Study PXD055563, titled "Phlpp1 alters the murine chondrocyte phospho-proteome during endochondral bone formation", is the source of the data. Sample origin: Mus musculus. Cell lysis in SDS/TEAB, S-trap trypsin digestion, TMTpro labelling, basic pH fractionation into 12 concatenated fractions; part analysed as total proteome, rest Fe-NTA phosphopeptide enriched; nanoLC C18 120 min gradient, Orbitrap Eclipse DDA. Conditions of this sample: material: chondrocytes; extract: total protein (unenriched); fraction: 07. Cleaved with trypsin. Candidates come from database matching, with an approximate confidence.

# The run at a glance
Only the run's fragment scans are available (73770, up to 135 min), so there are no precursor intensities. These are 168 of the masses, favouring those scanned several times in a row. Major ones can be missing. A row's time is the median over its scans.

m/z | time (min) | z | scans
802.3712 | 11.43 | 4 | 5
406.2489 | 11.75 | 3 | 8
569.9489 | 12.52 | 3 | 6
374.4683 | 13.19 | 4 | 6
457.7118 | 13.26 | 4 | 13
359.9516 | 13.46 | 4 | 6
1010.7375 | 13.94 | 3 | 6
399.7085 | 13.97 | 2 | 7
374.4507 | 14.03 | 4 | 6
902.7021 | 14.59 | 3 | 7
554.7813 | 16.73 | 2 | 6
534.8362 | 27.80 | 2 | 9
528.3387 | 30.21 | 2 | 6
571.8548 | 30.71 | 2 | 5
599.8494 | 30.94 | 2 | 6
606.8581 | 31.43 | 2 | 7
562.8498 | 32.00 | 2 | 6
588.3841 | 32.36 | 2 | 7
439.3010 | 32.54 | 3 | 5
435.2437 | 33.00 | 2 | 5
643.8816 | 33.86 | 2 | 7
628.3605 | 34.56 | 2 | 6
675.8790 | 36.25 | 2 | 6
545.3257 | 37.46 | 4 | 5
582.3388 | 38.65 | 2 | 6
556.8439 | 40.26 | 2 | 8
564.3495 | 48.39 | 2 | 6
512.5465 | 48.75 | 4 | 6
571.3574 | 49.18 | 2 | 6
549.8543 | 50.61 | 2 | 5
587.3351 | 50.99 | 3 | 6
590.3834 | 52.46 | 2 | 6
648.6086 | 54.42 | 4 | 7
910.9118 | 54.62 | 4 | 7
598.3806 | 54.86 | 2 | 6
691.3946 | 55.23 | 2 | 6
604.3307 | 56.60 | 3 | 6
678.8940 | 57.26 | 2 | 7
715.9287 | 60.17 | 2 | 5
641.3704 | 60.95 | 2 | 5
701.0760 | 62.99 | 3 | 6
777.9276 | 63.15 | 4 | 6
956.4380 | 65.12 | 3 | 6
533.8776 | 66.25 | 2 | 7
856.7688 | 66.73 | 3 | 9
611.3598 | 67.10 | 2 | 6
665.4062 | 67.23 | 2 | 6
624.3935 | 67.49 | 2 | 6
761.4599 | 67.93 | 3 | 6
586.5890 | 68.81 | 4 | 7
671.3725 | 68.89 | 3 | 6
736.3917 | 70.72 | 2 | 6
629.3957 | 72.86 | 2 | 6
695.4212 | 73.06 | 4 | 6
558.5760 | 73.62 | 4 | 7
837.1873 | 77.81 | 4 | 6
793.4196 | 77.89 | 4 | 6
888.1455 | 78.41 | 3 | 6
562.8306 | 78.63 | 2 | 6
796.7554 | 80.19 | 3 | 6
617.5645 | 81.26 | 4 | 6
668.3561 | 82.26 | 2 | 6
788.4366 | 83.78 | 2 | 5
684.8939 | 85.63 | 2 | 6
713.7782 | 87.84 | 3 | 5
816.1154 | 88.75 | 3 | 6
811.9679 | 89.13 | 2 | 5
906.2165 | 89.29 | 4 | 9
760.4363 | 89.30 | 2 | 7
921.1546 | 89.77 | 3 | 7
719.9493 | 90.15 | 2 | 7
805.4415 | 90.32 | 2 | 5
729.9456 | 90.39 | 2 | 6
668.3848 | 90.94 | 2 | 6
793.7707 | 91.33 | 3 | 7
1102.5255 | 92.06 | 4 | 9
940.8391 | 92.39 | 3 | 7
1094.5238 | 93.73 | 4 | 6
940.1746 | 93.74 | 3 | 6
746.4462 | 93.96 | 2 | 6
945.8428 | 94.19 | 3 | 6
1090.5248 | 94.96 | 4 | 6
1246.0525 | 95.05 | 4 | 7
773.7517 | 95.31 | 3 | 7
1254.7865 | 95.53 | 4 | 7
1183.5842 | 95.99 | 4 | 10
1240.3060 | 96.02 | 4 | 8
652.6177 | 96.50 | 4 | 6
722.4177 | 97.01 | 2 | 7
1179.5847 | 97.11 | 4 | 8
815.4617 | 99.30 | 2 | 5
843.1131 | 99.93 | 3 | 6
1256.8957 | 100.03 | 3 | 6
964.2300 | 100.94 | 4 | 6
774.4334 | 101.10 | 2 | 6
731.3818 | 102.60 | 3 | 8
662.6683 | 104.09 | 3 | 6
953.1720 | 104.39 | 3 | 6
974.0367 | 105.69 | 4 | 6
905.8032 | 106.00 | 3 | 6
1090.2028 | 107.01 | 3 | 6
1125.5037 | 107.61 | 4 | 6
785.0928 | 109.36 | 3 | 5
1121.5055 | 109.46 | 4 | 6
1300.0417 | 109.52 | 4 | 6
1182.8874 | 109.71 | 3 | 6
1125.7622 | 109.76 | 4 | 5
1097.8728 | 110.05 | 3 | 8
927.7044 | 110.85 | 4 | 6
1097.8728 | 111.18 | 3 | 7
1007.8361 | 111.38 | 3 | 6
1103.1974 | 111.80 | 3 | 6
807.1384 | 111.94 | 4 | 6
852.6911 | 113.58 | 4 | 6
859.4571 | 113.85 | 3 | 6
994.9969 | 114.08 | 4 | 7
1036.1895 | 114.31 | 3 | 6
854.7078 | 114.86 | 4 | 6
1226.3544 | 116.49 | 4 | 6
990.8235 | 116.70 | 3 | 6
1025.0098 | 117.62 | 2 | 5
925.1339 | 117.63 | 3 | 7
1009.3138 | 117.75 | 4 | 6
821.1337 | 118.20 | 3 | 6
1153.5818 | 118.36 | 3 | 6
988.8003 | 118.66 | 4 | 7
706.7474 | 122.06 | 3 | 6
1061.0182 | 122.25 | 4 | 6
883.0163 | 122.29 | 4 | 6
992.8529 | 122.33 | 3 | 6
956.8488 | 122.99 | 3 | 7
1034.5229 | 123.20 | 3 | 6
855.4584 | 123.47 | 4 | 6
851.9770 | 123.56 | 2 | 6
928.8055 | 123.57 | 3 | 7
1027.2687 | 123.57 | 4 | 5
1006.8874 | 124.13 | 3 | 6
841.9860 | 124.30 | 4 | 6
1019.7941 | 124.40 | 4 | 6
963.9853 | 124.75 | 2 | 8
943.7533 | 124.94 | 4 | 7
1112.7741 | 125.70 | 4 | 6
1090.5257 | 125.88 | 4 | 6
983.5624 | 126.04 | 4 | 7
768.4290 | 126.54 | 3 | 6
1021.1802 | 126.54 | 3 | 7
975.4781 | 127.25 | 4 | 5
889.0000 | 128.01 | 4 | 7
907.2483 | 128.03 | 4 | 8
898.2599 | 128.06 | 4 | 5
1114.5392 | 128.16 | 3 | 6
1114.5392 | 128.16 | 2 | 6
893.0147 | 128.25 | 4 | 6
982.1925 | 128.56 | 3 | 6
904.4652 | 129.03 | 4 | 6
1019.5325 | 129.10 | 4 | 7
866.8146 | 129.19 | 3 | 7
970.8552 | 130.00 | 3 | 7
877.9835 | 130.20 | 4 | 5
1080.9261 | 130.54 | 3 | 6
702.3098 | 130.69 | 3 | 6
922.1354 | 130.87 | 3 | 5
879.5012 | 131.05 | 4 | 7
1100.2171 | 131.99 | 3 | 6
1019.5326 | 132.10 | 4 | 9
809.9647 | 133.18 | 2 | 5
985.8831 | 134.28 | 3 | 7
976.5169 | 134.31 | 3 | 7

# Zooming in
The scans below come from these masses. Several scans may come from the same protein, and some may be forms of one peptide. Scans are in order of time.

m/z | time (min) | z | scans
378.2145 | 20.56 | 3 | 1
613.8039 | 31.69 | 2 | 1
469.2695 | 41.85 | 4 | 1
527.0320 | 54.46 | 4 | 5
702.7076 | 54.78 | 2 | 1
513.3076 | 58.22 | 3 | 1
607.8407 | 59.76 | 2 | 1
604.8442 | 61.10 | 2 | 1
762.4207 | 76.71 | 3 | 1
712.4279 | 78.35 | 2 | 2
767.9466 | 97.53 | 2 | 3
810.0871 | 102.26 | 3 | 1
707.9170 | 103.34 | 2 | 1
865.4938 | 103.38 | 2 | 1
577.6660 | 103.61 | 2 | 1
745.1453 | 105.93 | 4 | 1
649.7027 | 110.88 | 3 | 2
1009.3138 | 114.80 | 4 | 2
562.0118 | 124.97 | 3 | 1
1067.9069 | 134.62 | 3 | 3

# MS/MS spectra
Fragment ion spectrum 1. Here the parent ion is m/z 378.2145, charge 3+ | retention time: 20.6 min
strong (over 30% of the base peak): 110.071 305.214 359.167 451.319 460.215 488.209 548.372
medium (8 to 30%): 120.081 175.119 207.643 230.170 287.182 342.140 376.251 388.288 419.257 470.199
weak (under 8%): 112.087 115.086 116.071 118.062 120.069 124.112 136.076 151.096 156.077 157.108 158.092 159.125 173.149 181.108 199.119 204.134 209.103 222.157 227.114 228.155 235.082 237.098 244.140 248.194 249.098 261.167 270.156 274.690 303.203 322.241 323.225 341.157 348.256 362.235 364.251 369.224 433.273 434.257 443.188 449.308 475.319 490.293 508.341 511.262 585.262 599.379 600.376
Labelled peaks: y1 451.32; y2 548.37; y2(2+) 274.69; b2 244.14; b3 359.17; b4 488.21; b5 585.26; b2-17 227.11; b3-18 341.16; b3-17 342.14; b4-18 470.20; a4 460.22; Imm-R-17 112.09; whole tag 305.21
First choice: RSDEPPK(tmtpro) (prob. 0.95)
From: Rho guanine nucleotide exchange factor 1 (Arhgef1, Q61210)

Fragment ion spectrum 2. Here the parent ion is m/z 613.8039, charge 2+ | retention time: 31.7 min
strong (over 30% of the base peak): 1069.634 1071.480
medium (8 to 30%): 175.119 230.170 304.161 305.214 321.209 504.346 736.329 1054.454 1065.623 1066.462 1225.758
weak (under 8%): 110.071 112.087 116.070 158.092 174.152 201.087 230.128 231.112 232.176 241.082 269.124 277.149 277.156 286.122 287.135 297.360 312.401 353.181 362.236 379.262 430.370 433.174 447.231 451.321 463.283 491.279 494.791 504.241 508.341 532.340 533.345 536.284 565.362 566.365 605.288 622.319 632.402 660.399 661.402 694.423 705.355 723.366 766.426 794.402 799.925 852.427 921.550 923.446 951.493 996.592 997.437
Labelled peaks: y1 175.12; y2 304.16; y4 504.24; y5 605.29; y6 736.33; b1 362.24; b2 491.28; b3 622.32; b4 723.37; b5 794.40; b6 923.45; y1-17 158.09; y2-17 287.14; b4-18 705.36; a2 463.28; int(EMTA) 433.17; Imm-R-17 112.09; whole tag 305.21
First choice: (tmtpro)-GEMTAEER (prob. 0.99)
From: Probable ATP-dependent RNA helicase DDX27 (Ddx27, Q921N6)

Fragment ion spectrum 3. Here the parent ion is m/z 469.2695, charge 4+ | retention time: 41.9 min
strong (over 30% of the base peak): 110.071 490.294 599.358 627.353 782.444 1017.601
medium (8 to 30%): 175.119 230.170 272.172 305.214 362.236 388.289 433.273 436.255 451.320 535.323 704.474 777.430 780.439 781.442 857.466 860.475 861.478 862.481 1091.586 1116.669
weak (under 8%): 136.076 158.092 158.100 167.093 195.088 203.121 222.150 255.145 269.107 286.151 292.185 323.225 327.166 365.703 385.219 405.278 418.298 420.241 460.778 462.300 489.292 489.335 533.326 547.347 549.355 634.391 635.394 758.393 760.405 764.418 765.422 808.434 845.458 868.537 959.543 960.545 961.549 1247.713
Labelled peaks: y1 175.12; y2 272.17; y3 704.47; y5(2+) 460.78; y6 1017.60; y7 1116.67; y8 1247.71; b1 362.24; b2 433.27; b3 490.29; b4 627.35; b5 758.39; b6 857.47; y1-17 158.09; y2-17 255.15; a2 405.28; a3 462.30; a4 599.36; int(GH-28) 167.09; int(GH) 195.09; int(HM) 269.11; Imm-H 110.07; whole tag 305.21
First choice: (tmtpro)-GAGHMVPTDK(tmtpro)PR (prob. 0.99)
From: Lysosomal protective protein (Ctsa, P16675)

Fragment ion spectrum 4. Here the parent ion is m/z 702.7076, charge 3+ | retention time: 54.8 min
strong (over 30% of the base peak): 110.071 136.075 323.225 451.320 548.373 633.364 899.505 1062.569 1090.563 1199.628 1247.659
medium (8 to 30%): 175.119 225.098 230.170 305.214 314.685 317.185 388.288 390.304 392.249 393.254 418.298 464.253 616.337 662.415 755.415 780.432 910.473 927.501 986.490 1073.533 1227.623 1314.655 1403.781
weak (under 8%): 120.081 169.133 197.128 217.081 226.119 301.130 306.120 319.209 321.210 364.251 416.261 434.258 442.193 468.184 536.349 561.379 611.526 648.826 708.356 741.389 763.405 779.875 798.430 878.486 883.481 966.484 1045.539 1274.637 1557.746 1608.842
Labelled peaks: y1 451.32; y2 548.37; y3 662.42; y5 878.49; b3 633.36; b3(2+) 317.19; b4 780.43; b5 927.50; b5(2+) 464.25; b6 1090.56; b7 1227.62; b8 1314.66; b10 1557.75; b3-17 616.34; b4-17 763.41; b5-17 910.47; b6-17 1073.53; b8-18(2+) 648.83; a5 899.51; a6 1062.57; a7 1199.63; int(SE) 217.08; int(HS) 225.10; int(YH) 301.13; int(HSEN) 468.18; Imm-H 110.07; Imm-F 120.08; Imm-Y 136.08; whole tag 305.21
First choice: (tmtpro)-RGDFFYHSENPK(tmtpro) at M+1 (prob. 0.99)
From: Transmembrane protein 43 (Tmem43, Q9DBS1)

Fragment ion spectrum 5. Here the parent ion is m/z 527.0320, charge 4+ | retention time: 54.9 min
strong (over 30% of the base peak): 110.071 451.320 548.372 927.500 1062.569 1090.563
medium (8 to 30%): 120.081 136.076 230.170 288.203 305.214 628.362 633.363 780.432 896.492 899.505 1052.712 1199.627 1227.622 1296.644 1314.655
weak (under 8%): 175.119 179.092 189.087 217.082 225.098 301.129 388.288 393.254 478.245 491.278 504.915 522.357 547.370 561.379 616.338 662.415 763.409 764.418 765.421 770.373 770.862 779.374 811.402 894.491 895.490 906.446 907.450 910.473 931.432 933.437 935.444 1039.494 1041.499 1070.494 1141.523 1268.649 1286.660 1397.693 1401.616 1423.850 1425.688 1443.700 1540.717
Labelled peaks: y1 451.32; y2 548.37; y3 662.42; b3 633.36; b4 780.43; b5 927.50; b6 1090.56; b7 1227.62; b8 1314.66; b9 1443.70; b10(2+) 779.37; b3-17 616.34; b4-17 763.41; b5-17 910.47; b8-18 1296.64; b9-18 1425.69; b10-17 1540.72; b10-18(2+) 770.37; b10-17(2+) 770.86; a5 899.51; a6 1062.57; a7 1199.63; a8 1286.66; int(SE-28) 189.09; int(SE) 217.08; int(HS) 225.10; int(YH) 301.13; Imm-H 110.07; Imm-F 120.08; Imm-Y 136.08; whole tag 305.21
First choice: (tmtpro)-RGDFFYHSENPK(tmtpro) (prob. 0.99)
From: Transmembrane protein 43 (Tmem43, Q9DBS1)

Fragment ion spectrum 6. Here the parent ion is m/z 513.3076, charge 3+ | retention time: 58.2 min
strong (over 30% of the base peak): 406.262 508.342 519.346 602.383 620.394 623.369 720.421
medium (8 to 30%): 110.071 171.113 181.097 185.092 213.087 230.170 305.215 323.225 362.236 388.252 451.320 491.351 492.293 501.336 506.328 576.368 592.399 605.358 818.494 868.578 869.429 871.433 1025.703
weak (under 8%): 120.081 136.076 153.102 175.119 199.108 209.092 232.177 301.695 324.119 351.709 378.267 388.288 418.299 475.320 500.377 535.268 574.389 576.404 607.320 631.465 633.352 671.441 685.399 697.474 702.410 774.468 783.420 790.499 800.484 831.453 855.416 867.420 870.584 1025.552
Labelled peaks: y1 451.32; y2 508.34; y3 623.37; y4 720.42; b1 406.26; b2 519.35; b3 620.39; b5 818.49; y3-18 605.36; y4-18 702.41; y4-18(2+) 351.71; b2-18 501.34; b3-18 602.38; b5-18 800.48; a1 378.27; a2 491.35; a3 592.40; a5 790.50; int(TP-28) 171.11; int(TP-18) 181.10; int(PD-28) 185.09; int(TP) 199.11; int(PD) 213.09; whole tag 305.22
First choice: (tmtpro)-TLTPTPDGK(tmtpro) (prob. 0.99)
From: Rho guanine nucleotide exchange factor 1 (Arhgef1, Q61210)

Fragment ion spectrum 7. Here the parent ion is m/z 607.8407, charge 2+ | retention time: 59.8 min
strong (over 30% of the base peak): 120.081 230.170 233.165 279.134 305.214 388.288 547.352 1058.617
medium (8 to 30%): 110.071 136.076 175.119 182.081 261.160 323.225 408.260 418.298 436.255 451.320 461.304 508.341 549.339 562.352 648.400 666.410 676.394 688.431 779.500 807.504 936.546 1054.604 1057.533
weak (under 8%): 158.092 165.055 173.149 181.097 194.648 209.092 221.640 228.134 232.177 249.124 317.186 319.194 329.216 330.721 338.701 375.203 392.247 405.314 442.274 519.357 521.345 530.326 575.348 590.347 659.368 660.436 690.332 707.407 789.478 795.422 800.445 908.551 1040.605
Labelled peaks: y1 182.08; y2 279.13; b2 261.16; b3 375.20; b4 807.50; b5 936.55; a2 233.17; a5 908.55; int(LNK(tmtpro)) 660.44; int(NK(tmtpro)E) 676.39; int(LNK(tmtpro)E) 789.48; Imm-F 120.08; Imm-Y 136.08; whole tag 305.21
First choice: FLNK(tmtpro)EPY (prob. 0.95)
From: Lysosomal protective protein (Ctsa, P16675)

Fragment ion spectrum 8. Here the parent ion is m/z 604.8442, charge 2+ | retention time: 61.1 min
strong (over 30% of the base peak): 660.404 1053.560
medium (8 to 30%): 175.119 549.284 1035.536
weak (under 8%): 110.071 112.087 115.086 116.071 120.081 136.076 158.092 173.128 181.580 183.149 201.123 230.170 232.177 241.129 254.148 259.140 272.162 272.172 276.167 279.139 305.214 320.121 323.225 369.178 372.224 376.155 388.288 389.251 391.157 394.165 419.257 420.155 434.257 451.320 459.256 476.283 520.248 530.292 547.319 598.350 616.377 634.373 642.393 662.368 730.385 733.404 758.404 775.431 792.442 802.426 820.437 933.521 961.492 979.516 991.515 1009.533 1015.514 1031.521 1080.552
Labelled peaks: y1 175.12; y2 276.17; y3 389.25; y4 476.28; y5 547.32; y6 660.40; y7 775.43; b1 434.26; b2 549.28; b3 662.37; b4 733.40; b5 820.44; b6 933.52; y1-17 158.09; y2-17 259.14; y3-17 372.22; y4-17 459.26; y5-17 530.29; y6-18 642.39; y7-17 758.40; b5-18 802.43; a3 634.37; a5 792.44; int(IAS-18) 254.15; int(IAS) 272.16; Imm-R-17 112.09; whole tag 305.21
First choice: (tmtpro)-EDIASLTR (prob. 0.99)
From: MORF4 family-associated protein 1 (Mrfap1, Q9CQL7)

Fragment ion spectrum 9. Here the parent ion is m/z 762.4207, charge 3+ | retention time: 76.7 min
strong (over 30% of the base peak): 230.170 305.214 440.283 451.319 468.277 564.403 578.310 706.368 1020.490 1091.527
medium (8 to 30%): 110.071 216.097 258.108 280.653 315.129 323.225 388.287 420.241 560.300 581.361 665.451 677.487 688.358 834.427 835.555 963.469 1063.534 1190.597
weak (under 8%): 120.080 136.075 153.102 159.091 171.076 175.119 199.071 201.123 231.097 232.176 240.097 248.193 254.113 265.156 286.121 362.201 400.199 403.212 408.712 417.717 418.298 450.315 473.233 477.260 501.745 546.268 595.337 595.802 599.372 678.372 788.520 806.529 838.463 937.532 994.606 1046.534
Labelled peaks: y1 451.32; y2 564.40; y3 677.49; y4 806.53; y6 994.61; b1 420.24; b2 477.26; b3 578.31; b4 706.37; b5 834.43; b6 963.47; b7 1020.49; b8 1091.53; b9 1190.60; y4-18 788.52; b3-18 560.30; b4-18 688.36; a4 678.37; a8 1063.53; int(VT) 201.12; int(TE) 231.10; int(QE-18) 240.10; int(QE) 258.11; int(QEG) 315.13; whole tag 305.21
First choice: (tmtpro)-DGTQQEGAVTSTELLK(tmtpro) (prob. 0.99)
From: Kin of IRRE-like protein 1 (Kirrel1, Q80W68)

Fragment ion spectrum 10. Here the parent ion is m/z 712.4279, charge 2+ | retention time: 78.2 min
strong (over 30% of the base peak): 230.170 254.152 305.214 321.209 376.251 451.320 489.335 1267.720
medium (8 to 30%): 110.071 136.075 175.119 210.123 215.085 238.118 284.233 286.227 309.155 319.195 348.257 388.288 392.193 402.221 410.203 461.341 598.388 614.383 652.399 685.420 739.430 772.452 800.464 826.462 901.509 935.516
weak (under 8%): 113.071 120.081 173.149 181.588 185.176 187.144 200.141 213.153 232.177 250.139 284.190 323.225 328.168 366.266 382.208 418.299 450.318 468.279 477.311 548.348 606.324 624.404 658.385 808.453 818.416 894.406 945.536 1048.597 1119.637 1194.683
Labelled peaks: y1 451.32; y2 598.39; y3 685.42; y4 772.45; y5 935.52; y6 1048.60; b1 376.25; b2 489.34; b3 652.40; b4 739.43; b5 826.46; b5-18 808.45; a1 348.26; a2 461.34; a3 624.40; Imm-F 120.08; Imm-Y 136.08; whole tag 305.21
First choice: (tmtpro)-AIYSSFK(tmtpro) (prob. 0.99)
From: Kin of IRRE-like protein 1 (Kirrel1, Q80W68)

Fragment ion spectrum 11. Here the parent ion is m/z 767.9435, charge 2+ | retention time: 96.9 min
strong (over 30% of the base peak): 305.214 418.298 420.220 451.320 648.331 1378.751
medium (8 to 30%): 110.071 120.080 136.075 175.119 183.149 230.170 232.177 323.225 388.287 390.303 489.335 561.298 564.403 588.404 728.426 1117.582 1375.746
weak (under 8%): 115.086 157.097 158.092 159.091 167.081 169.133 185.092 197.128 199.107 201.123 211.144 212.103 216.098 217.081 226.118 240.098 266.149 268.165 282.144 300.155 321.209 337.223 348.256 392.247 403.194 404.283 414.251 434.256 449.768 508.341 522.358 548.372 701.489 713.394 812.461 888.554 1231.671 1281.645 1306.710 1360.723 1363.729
Labelled peaks: y1 175.12; y4 420.22; y6 648.33; y11 1117.58; b1 418.30; b2 489.34; b3 588.40; b4 701.49; y1-17 158.09; y4-17 403.19; a1 390.30; int(IAD) 300.16; whole tag 305.21
First choice: (tmtpro)-IAVIADLDTGSR (prob. 0.99)
From: Soluble calcium-activated nucleotidase 1 (Cant1, Q8VCF1)

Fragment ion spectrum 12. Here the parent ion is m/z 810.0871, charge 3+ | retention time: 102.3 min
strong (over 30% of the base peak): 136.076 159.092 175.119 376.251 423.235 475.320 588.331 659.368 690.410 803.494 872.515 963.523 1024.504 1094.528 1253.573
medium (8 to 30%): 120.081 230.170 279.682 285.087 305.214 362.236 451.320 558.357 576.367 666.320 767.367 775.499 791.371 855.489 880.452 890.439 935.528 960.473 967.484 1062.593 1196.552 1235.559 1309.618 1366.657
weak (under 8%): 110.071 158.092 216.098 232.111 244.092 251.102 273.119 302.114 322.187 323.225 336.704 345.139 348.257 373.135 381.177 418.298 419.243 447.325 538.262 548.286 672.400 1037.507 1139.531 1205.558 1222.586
Labelled peaks: y1 175.12; y2 322.19; y3 423.24; y4 538.26; y6 666.32; y7 767.37; y8 880.45; y9 967.48; y10 1024.50; y11 1139.53; y12 1196.55; y13 1253.57; y14 1366.66; b1 362.24; b2 475.32; b3 576.37; b4 690.41; b5 803.49; b6 963.52; b7 1062.59; y1-17 158.09; y13-18 1235.56; b3-18 558.36; b4-18 672.40; a2 447.33; a5 775.50; a6 935.53; int(TN) 216.10; int(GAD) 244.09; int(TGAD) 345.14; Imm-F 120.08; whole tag 305.21
First choice: (tmtpro)-GITNLC(cam)VIGGDGSLTGADTFR (prob. 0.99)
From: ATP-dependent 6-phosphofructokinase, muscle type (Pfkm, P47857)

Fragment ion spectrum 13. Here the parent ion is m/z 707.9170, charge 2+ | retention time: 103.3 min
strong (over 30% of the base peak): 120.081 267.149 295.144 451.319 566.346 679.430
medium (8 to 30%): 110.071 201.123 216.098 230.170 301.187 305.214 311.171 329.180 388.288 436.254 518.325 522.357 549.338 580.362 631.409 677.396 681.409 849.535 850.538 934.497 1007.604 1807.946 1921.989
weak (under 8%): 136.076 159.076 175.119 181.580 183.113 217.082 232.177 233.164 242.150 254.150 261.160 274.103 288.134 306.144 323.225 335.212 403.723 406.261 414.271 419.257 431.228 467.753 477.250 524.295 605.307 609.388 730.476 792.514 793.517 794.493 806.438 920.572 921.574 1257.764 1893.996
Labelled peaks: y1 451.32; y2 566.35; y3 679.43; y4 792.51; y5 849.54; y6 920.57; y7 1007.60; b2 295.14; b4-18 477.25; b6-18 605.31; a2 267.15; int(SA) 159.08; int(LS-18) 183.11; int(LS) 201.12; int(SAG) 216.10; int(FL-28) 233.16; int(AGL) 242.15; int(FL) 261.16; int(LSAG) 329.18; Imm-F 120.08; whole tag 305.21
First choice: FFLSAGLIDK(tmtpro) (prob. 0.99)
From: Transmembrane protein 43 (Tmem43, Q9DBS1)

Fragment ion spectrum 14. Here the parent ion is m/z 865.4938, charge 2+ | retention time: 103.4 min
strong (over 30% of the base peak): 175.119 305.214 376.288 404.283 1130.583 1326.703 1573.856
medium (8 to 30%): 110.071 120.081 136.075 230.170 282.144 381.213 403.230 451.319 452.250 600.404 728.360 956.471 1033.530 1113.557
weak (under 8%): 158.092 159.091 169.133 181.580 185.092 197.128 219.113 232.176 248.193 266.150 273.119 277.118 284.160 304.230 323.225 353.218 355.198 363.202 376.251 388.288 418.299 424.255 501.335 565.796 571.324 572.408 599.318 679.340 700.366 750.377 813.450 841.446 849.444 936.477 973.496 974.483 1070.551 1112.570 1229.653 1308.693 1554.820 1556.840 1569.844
Labelled peaks: y1 175.12; y3 403.23; y5 679.34; y6 750.38; y7 849.44; y8 936.48; y9 1033.53; y10 1130.58; y10(2+) 565.80; y11 1229.65; y12 1326.70; b1 404.28; b2 501.34; b3 600.40; y1-17 158.09; y2-17 273.12; y10-18 1112.57; y10-17 1113.56; y12-18 1308.69; a1 376.29; a3 572.41; int(PV-28) 169.13; int(PS) 185.09; int(PV) 197.13; int(AF) 219.11; int(PSV-18) 266.15; int(FE) 277.12; int(PPS) 282.14; int(PSV) 284.16; int(PSVA) 355.20; int(VPPS) 381.21; int(PPSVA) 452.25; int(PPSVAF) 599.32; Imm-F 120.08; whole tag 305.21
First choice: (tmtpro)-VPVPPSVAFELDR (prob. 0.99)
From: Rho guanine nucleotide exchange factor 1 (Arhgef1, Q61210)

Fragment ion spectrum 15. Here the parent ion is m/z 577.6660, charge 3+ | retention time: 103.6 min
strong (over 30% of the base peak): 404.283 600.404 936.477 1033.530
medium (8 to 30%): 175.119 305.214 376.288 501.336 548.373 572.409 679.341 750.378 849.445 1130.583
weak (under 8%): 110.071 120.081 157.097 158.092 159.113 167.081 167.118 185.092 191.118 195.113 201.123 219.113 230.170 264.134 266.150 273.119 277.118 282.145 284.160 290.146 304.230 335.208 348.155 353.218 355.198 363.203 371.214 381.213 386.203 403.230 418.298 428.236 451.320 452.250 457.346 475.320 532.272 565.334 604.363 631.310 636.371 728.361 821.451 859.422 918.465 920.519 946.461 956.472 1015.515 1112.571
Labelled peaks: y1 175.12; y2 290.15; y3 403.23; y4 532.27; y5 679.34; y6 750.38; y7 849.45; y8 936.48; y9 1033.53; y10 1130.58; b1 404.28; b2 501.34; b3 600.40; y1-17 158.09; y2-17 273.12; y3-17 386.20; y8-18 918.47; y9-18 1015.52; y10-18 1112.57; a1 376.29; a3 572.41; int(PS-28) 157.10; int(PS-18) 167.08; int(PP-28) 167.12; int(PS) 185.09; int(AF-28) 191.12; int(PP) 195.11; int(AF) 219.11; int(PPS-18) 264.13; int(PSV-18) 266.15; int(FE) 277.12; int(PPS) 282.15; int(PSV) 284.16; int(AFE) 348.16; int(PSVA) 355.20; int(VPPS) 381.21; int(PPSVA) 452.25; int(PSVAFE) 631.31; Imm-F 120.08; whole tag 305.21
First choice: (tmtpro)-VPVPPSVAFELDR at M+1 (prob. 0.99)
From: Rho guanine nucleotide exchange factor 1 (Arhgef1, Q61210)

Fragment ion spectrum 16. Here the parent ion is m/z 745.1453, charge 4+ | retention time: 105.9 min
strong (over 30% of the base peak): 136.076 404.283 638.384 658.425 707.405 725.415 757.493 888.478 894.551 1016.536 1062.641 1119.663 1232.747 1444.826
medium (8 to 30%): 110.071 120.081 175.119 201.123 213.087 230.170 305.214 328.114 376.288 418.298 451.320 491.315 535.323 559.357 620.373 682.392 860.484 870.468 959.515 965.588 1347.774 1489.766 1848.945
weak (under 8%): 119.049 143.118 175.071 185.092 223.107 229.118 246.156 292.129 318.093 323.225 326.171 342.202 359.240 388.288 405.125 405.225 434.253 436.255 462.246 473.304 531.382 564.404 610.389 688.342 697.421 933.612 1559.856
Labelled peaks: y1 175.12; y2 246.16; y3 359.24; y5 559.36; y6 658.43; y7 757.49; y8 894.55; y9 965.59; y10 1062.64; y11 1119.66; y12 1232.75; y13 1347.77; y14 1444.83; y15 1559.86; y18 1848.95; b1 404.28; b2 491.32; b3 638.38; b4 725.42; b5 888.48; b6 959.52; b7 1016.54; b2-18 473.30; b3-18 620.37; b4-18 707.41; b5-18 870.47; a1 376.29; a3 610.39; a4 697.42; a5 860.48; int(SS) 175.07; int(DP-28) 185.09; int(LS) 201.12; int(DP) 213.09; int(DL) 229.12; int(YAG) 292.13; int(SDD) 318.09; int(PDL) 326.17; int(DDP) 328.11; int(SSDD) 405.13; int(PAHV) 405.23; Imm-H 110.07; Imm-F 120.08; Imm-Y 136.08; whole tag 305.21
First choice: (tmtpro)-VSFSYAGLSSDDPDLGPAHVVTVIAR (prob. 0.99)
From: Transmembrane protein 43 (Tmem43, Q9DBS1)

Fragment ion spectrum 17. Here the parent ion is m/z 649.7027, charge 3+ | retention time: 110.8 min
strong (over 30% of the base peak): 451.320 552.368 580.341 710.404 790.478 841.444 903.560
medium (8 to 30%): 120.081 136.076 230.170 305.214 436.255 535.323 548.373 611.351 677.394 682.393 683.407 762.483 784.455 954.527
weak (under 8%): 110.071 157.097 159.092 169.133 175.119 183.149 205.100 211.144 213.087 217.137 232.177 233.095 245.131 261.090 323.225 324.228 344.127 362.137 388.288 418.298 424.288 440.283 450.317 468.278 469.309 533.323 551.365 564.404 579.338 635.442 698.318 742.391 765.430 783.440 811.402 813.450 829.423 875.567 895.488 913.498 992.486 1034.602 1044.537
Labelled peaks: y1 451.32; y2 552.37; y3 683.41; y4 784.46; y5 913.50; y6 1044.54; b2 580.34; b3 677.39; b4 790.48; b5 903.56; b6 1034.60; y5-18 895.49; a1 424.29; a4 762.48; a5 875.57; int(PL-28) 183.15; int(TM-28) 205.10; int(PL) 211.14; int(LM-28) 217.14; int(TM) 233.10; int(LM) 245.13; int(ME) 261.09; int(PLL) 324.23; int(MET-18) 344.13; int(MET) 362.14; Imm-F 120.08; whole tag 305.21
First choice: (tmtpro)-FQPLLMETMTK(tmtpro) (prob. 0.99)
From: Selenoprotein N (Selenon, D3Z2R5)

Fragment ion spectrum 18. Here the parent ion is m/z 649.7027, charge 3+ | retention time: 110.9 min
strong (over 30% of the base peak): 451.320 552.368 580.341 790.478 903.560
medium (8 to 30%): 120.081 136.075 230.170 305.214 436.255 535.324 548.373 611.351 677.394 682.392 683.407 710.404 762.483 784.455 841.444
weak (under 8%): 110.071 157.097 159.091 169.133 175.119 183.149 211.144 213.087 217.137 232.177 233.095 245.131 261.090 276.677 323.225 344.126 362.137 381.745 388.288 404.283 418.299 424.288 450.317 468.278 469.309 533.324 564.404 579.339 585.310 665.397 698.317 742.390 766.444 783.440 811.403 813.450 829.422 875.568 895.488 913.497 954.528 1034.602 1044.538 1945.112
The same precursor as scan 17 and at about the same time. The peaks in common include scan 17's b5, b6, y1, y2, y3, y4, y5 and y6.
Labelled peaks: y1 451.32; y2 552.37; y3 683.41; y4 784.46; y5 913.50; y6 1044.54; b2 580.34; b3 677.39; b4 790.48; b5 903.56; b6 1034.60; y3-18 665.40; y4-18 766.44; y5-18 895.49; a1 424.29; a4 762.48; a5 875.57; int(PL-28) 183.15; int(PL) 211.14; int(LM-28) 217.14; int(TM) 233.10; int(LM) 245.13; int(ME) 261.09; int(MET-18) 344.13; int(MET) 362.14; Imm-F 120.08; whole tag 305.21
First choice: (tmtpro)-FQPLLMETMTK(tmtpro) (prob. 0.99)
From: Selenoprotein N (Selenon, D3Z2R5)

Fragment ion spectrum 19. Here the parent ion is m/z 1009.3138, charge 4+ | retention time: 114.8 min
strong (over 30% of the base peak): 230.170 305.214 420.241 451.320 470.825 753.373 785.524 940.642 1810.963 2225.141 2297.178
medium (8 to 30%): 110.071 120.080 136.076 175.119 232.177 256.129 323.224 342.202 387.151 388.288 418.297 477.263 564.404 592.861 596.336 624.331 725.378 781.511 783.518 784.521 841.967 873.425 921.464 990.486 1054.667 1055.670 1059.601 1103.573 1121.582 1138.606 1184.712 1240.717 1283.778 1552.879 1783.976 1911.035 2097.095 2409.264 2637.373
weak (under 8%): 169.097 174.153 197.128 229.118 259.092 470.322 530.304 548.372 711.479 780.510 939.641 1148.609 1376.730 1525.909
Labelled peaks: y1 451.32; b1 418.30; b7 1059.60; b7(2+) 530.30; b14-18 1783.98; Imm-F 120.08; Imm-Y 136.08; whole tag 305.21
First choice: (tmtpro)-IGVAEREVPLYVNGPPIISSEAVQFAVRGDGGK(tmtpro) at M+1 (prob. 0.30) / (tmtpro)-LVGEIMQETGTRINIPPPSVNRTEIVFTGEK(tmtpro) (prob. 0.10) / (tmtpro)-IGVAEREVPLYVN(deam)GPPIISSEAVQFAVRGDGGK(tmtpro) (prob. 0.10) / something else (prob. 0.50)
From: Kin of IRRE-like protein 1 (Kirrel1, Q80W68), if the peptide is right

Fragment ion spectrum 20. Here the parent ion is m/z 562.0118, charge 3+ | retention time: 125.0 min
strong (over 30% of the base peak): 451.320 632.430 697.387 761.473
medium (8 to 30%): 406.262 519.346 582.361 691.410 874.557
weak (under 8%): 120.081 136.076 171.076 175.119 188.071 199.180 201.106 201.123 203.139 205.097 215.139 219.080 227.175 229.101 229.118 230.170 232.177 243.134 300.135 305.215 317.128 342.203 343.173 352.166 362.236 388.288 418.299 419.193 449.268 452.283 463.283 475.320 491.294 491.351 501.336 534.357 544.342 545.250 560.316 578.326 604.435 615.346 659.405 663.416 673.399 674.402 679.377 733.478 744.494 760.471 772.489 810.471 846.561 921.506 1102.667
Labelled peaks: y1 451.32; y2 582.36; y3 697.39; y4 810.47; b1 406.26; b2 519.35; b3 632.43; b4 761.47; b5 874.56; b7 1102.67; y3-18 679.38; b2-18 501.34; a2 491.35; a3 604.44; a4 733.48; a5 846.56; int(LL-28) 199.18; int(LD-28) 201.12; int(LE-28) 215.14; int(LL) 227.18; int(LD) 229.12; int(LE) 243.13; int(LLD) 342.20; whole tag 305.22
First choice: (tmtpro)-TLLELLDMK(tmtpro) (prob. 0.99)
From: Uridine-cytidine kinase-like 1 (Uckl1, Q91YL3)

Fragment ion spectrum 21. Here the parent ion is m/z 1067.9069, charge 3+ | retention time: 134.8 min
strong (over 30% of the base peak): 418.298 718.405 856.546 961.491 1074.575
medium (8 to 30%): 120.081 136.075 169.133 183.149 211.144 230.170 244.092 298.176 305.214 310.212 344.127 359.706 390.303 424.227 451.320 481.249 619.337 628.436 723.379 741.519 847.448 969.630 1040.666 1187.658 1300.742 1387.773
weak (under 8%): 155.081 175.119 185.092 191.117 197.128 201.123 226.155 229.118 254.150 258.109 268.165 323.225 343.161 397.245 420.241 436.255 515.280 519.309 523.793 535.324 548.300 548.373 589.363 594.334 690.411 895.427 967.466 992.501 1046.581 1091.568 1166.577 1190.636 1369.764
Labelled peaks: no ion series assigned
First choice: unknown

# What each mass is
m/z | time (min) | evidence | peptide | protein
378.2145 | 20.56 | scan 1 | RSDEPPK(tmtpro) | Arhgef1
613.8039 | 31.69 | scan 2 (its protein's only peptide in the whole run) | (tmtpro)-GEMTAEER | Ddx27 (rests on one peptide)
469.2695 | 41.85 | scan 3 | (tmtpro)-GAGHMVPTDK(tmtpro)PR | Ctsa
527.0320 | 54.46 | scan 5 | (tmtpro)-RGDFFYHSENPK(tmtpro) | Tmem43
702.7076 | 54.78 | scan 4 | (tmtpro)-RGDFFYHSENPK(tmtpro) at M+1 | Tmem43
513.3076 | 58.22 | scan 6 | (tmtpro)-TLTPTPDGK(tmtpro) | Arhgef1
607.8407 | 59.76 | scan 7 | FLNK(tmtpro)EPY | Ctsa
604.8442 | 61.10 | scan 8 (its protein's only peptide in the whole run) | (tmtpro)-EDIASLTR | Mrfap1 (rests on one peptide)
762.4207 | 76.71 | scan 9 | (tmtpro)-DGTQQEGAVTSTELLK(tmtpro) | Kirrel1
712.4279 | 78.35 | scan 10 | (tmtpro)-AIYSSFK(tmtpro) | Kirrel1
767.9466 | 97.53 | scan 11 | (tmtpro)-IAVIADLDTGSR | Cant1
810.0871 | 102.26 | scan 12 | (tmtpro)-GITNLC(cam)VIGGDGSLTGADTFR | Pfkm
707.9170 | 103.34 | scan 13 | FFLSAGLIDK(tmtpro) | Tmem43
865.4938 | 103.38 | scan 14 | (tmtpro)-VPVPPSVAFELDR | Arhgef1
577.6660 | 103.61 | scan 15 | (tmtpro)-VPVPPSVAFELDR at M+1 | Arhgef1
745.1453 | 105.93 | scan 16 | (tmtpro)-VSFSYAGLSSDDPDLGPAHVVTVIAR | Tmem43
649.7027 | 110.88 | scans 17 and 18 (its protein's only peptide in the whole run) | (tmtpro)-FQPLLMETMTK(tmtpro) | Selenon (rests on one peptide)
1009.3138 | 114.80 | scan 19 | (tmtpro)-IGVAEREVPLYVNGPPIISSEAVQFAVRGDGGK(tmtpro) at M+1 (only a guess) | Kirrel1, if the peptide is right
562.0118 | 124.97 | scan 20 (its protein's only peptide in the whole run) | (tmtpro)-TLLELLDMK(tmtpro) | Uckl1 (rests on one peptide)
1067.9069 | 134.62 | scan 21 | unknown | -

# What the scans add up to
- Scans 1, 6, 14 and 15: 3 peptides of Rho guanine nucleotide exchange factor 1 (Arhgef1, Q61210). These scans cover residues 110-122, 252-258 and 692-700 of its 920 residues.
- Scans 3 and 7: 2 peptides of Lysosomal protective protein (Ctsa, P16675). These scans cover residues 448-459 and 468-474 of its 474 residues.
- Scans 4, 5, 13 and 16: 3 peptides of Transmembrane protein 43 (Tmem43, Q9DBS1). These scans cover residues 190-199, 221-232 and 241-266 of its 400 residues.
- Scans 9 and 10: 2 peptides of Kin of IRRE-like protein 1 (Kirrel1, Q80W68). These scans cover residues 191-206 and 602-608 of its 789 residues. Scan 19 may belong here too.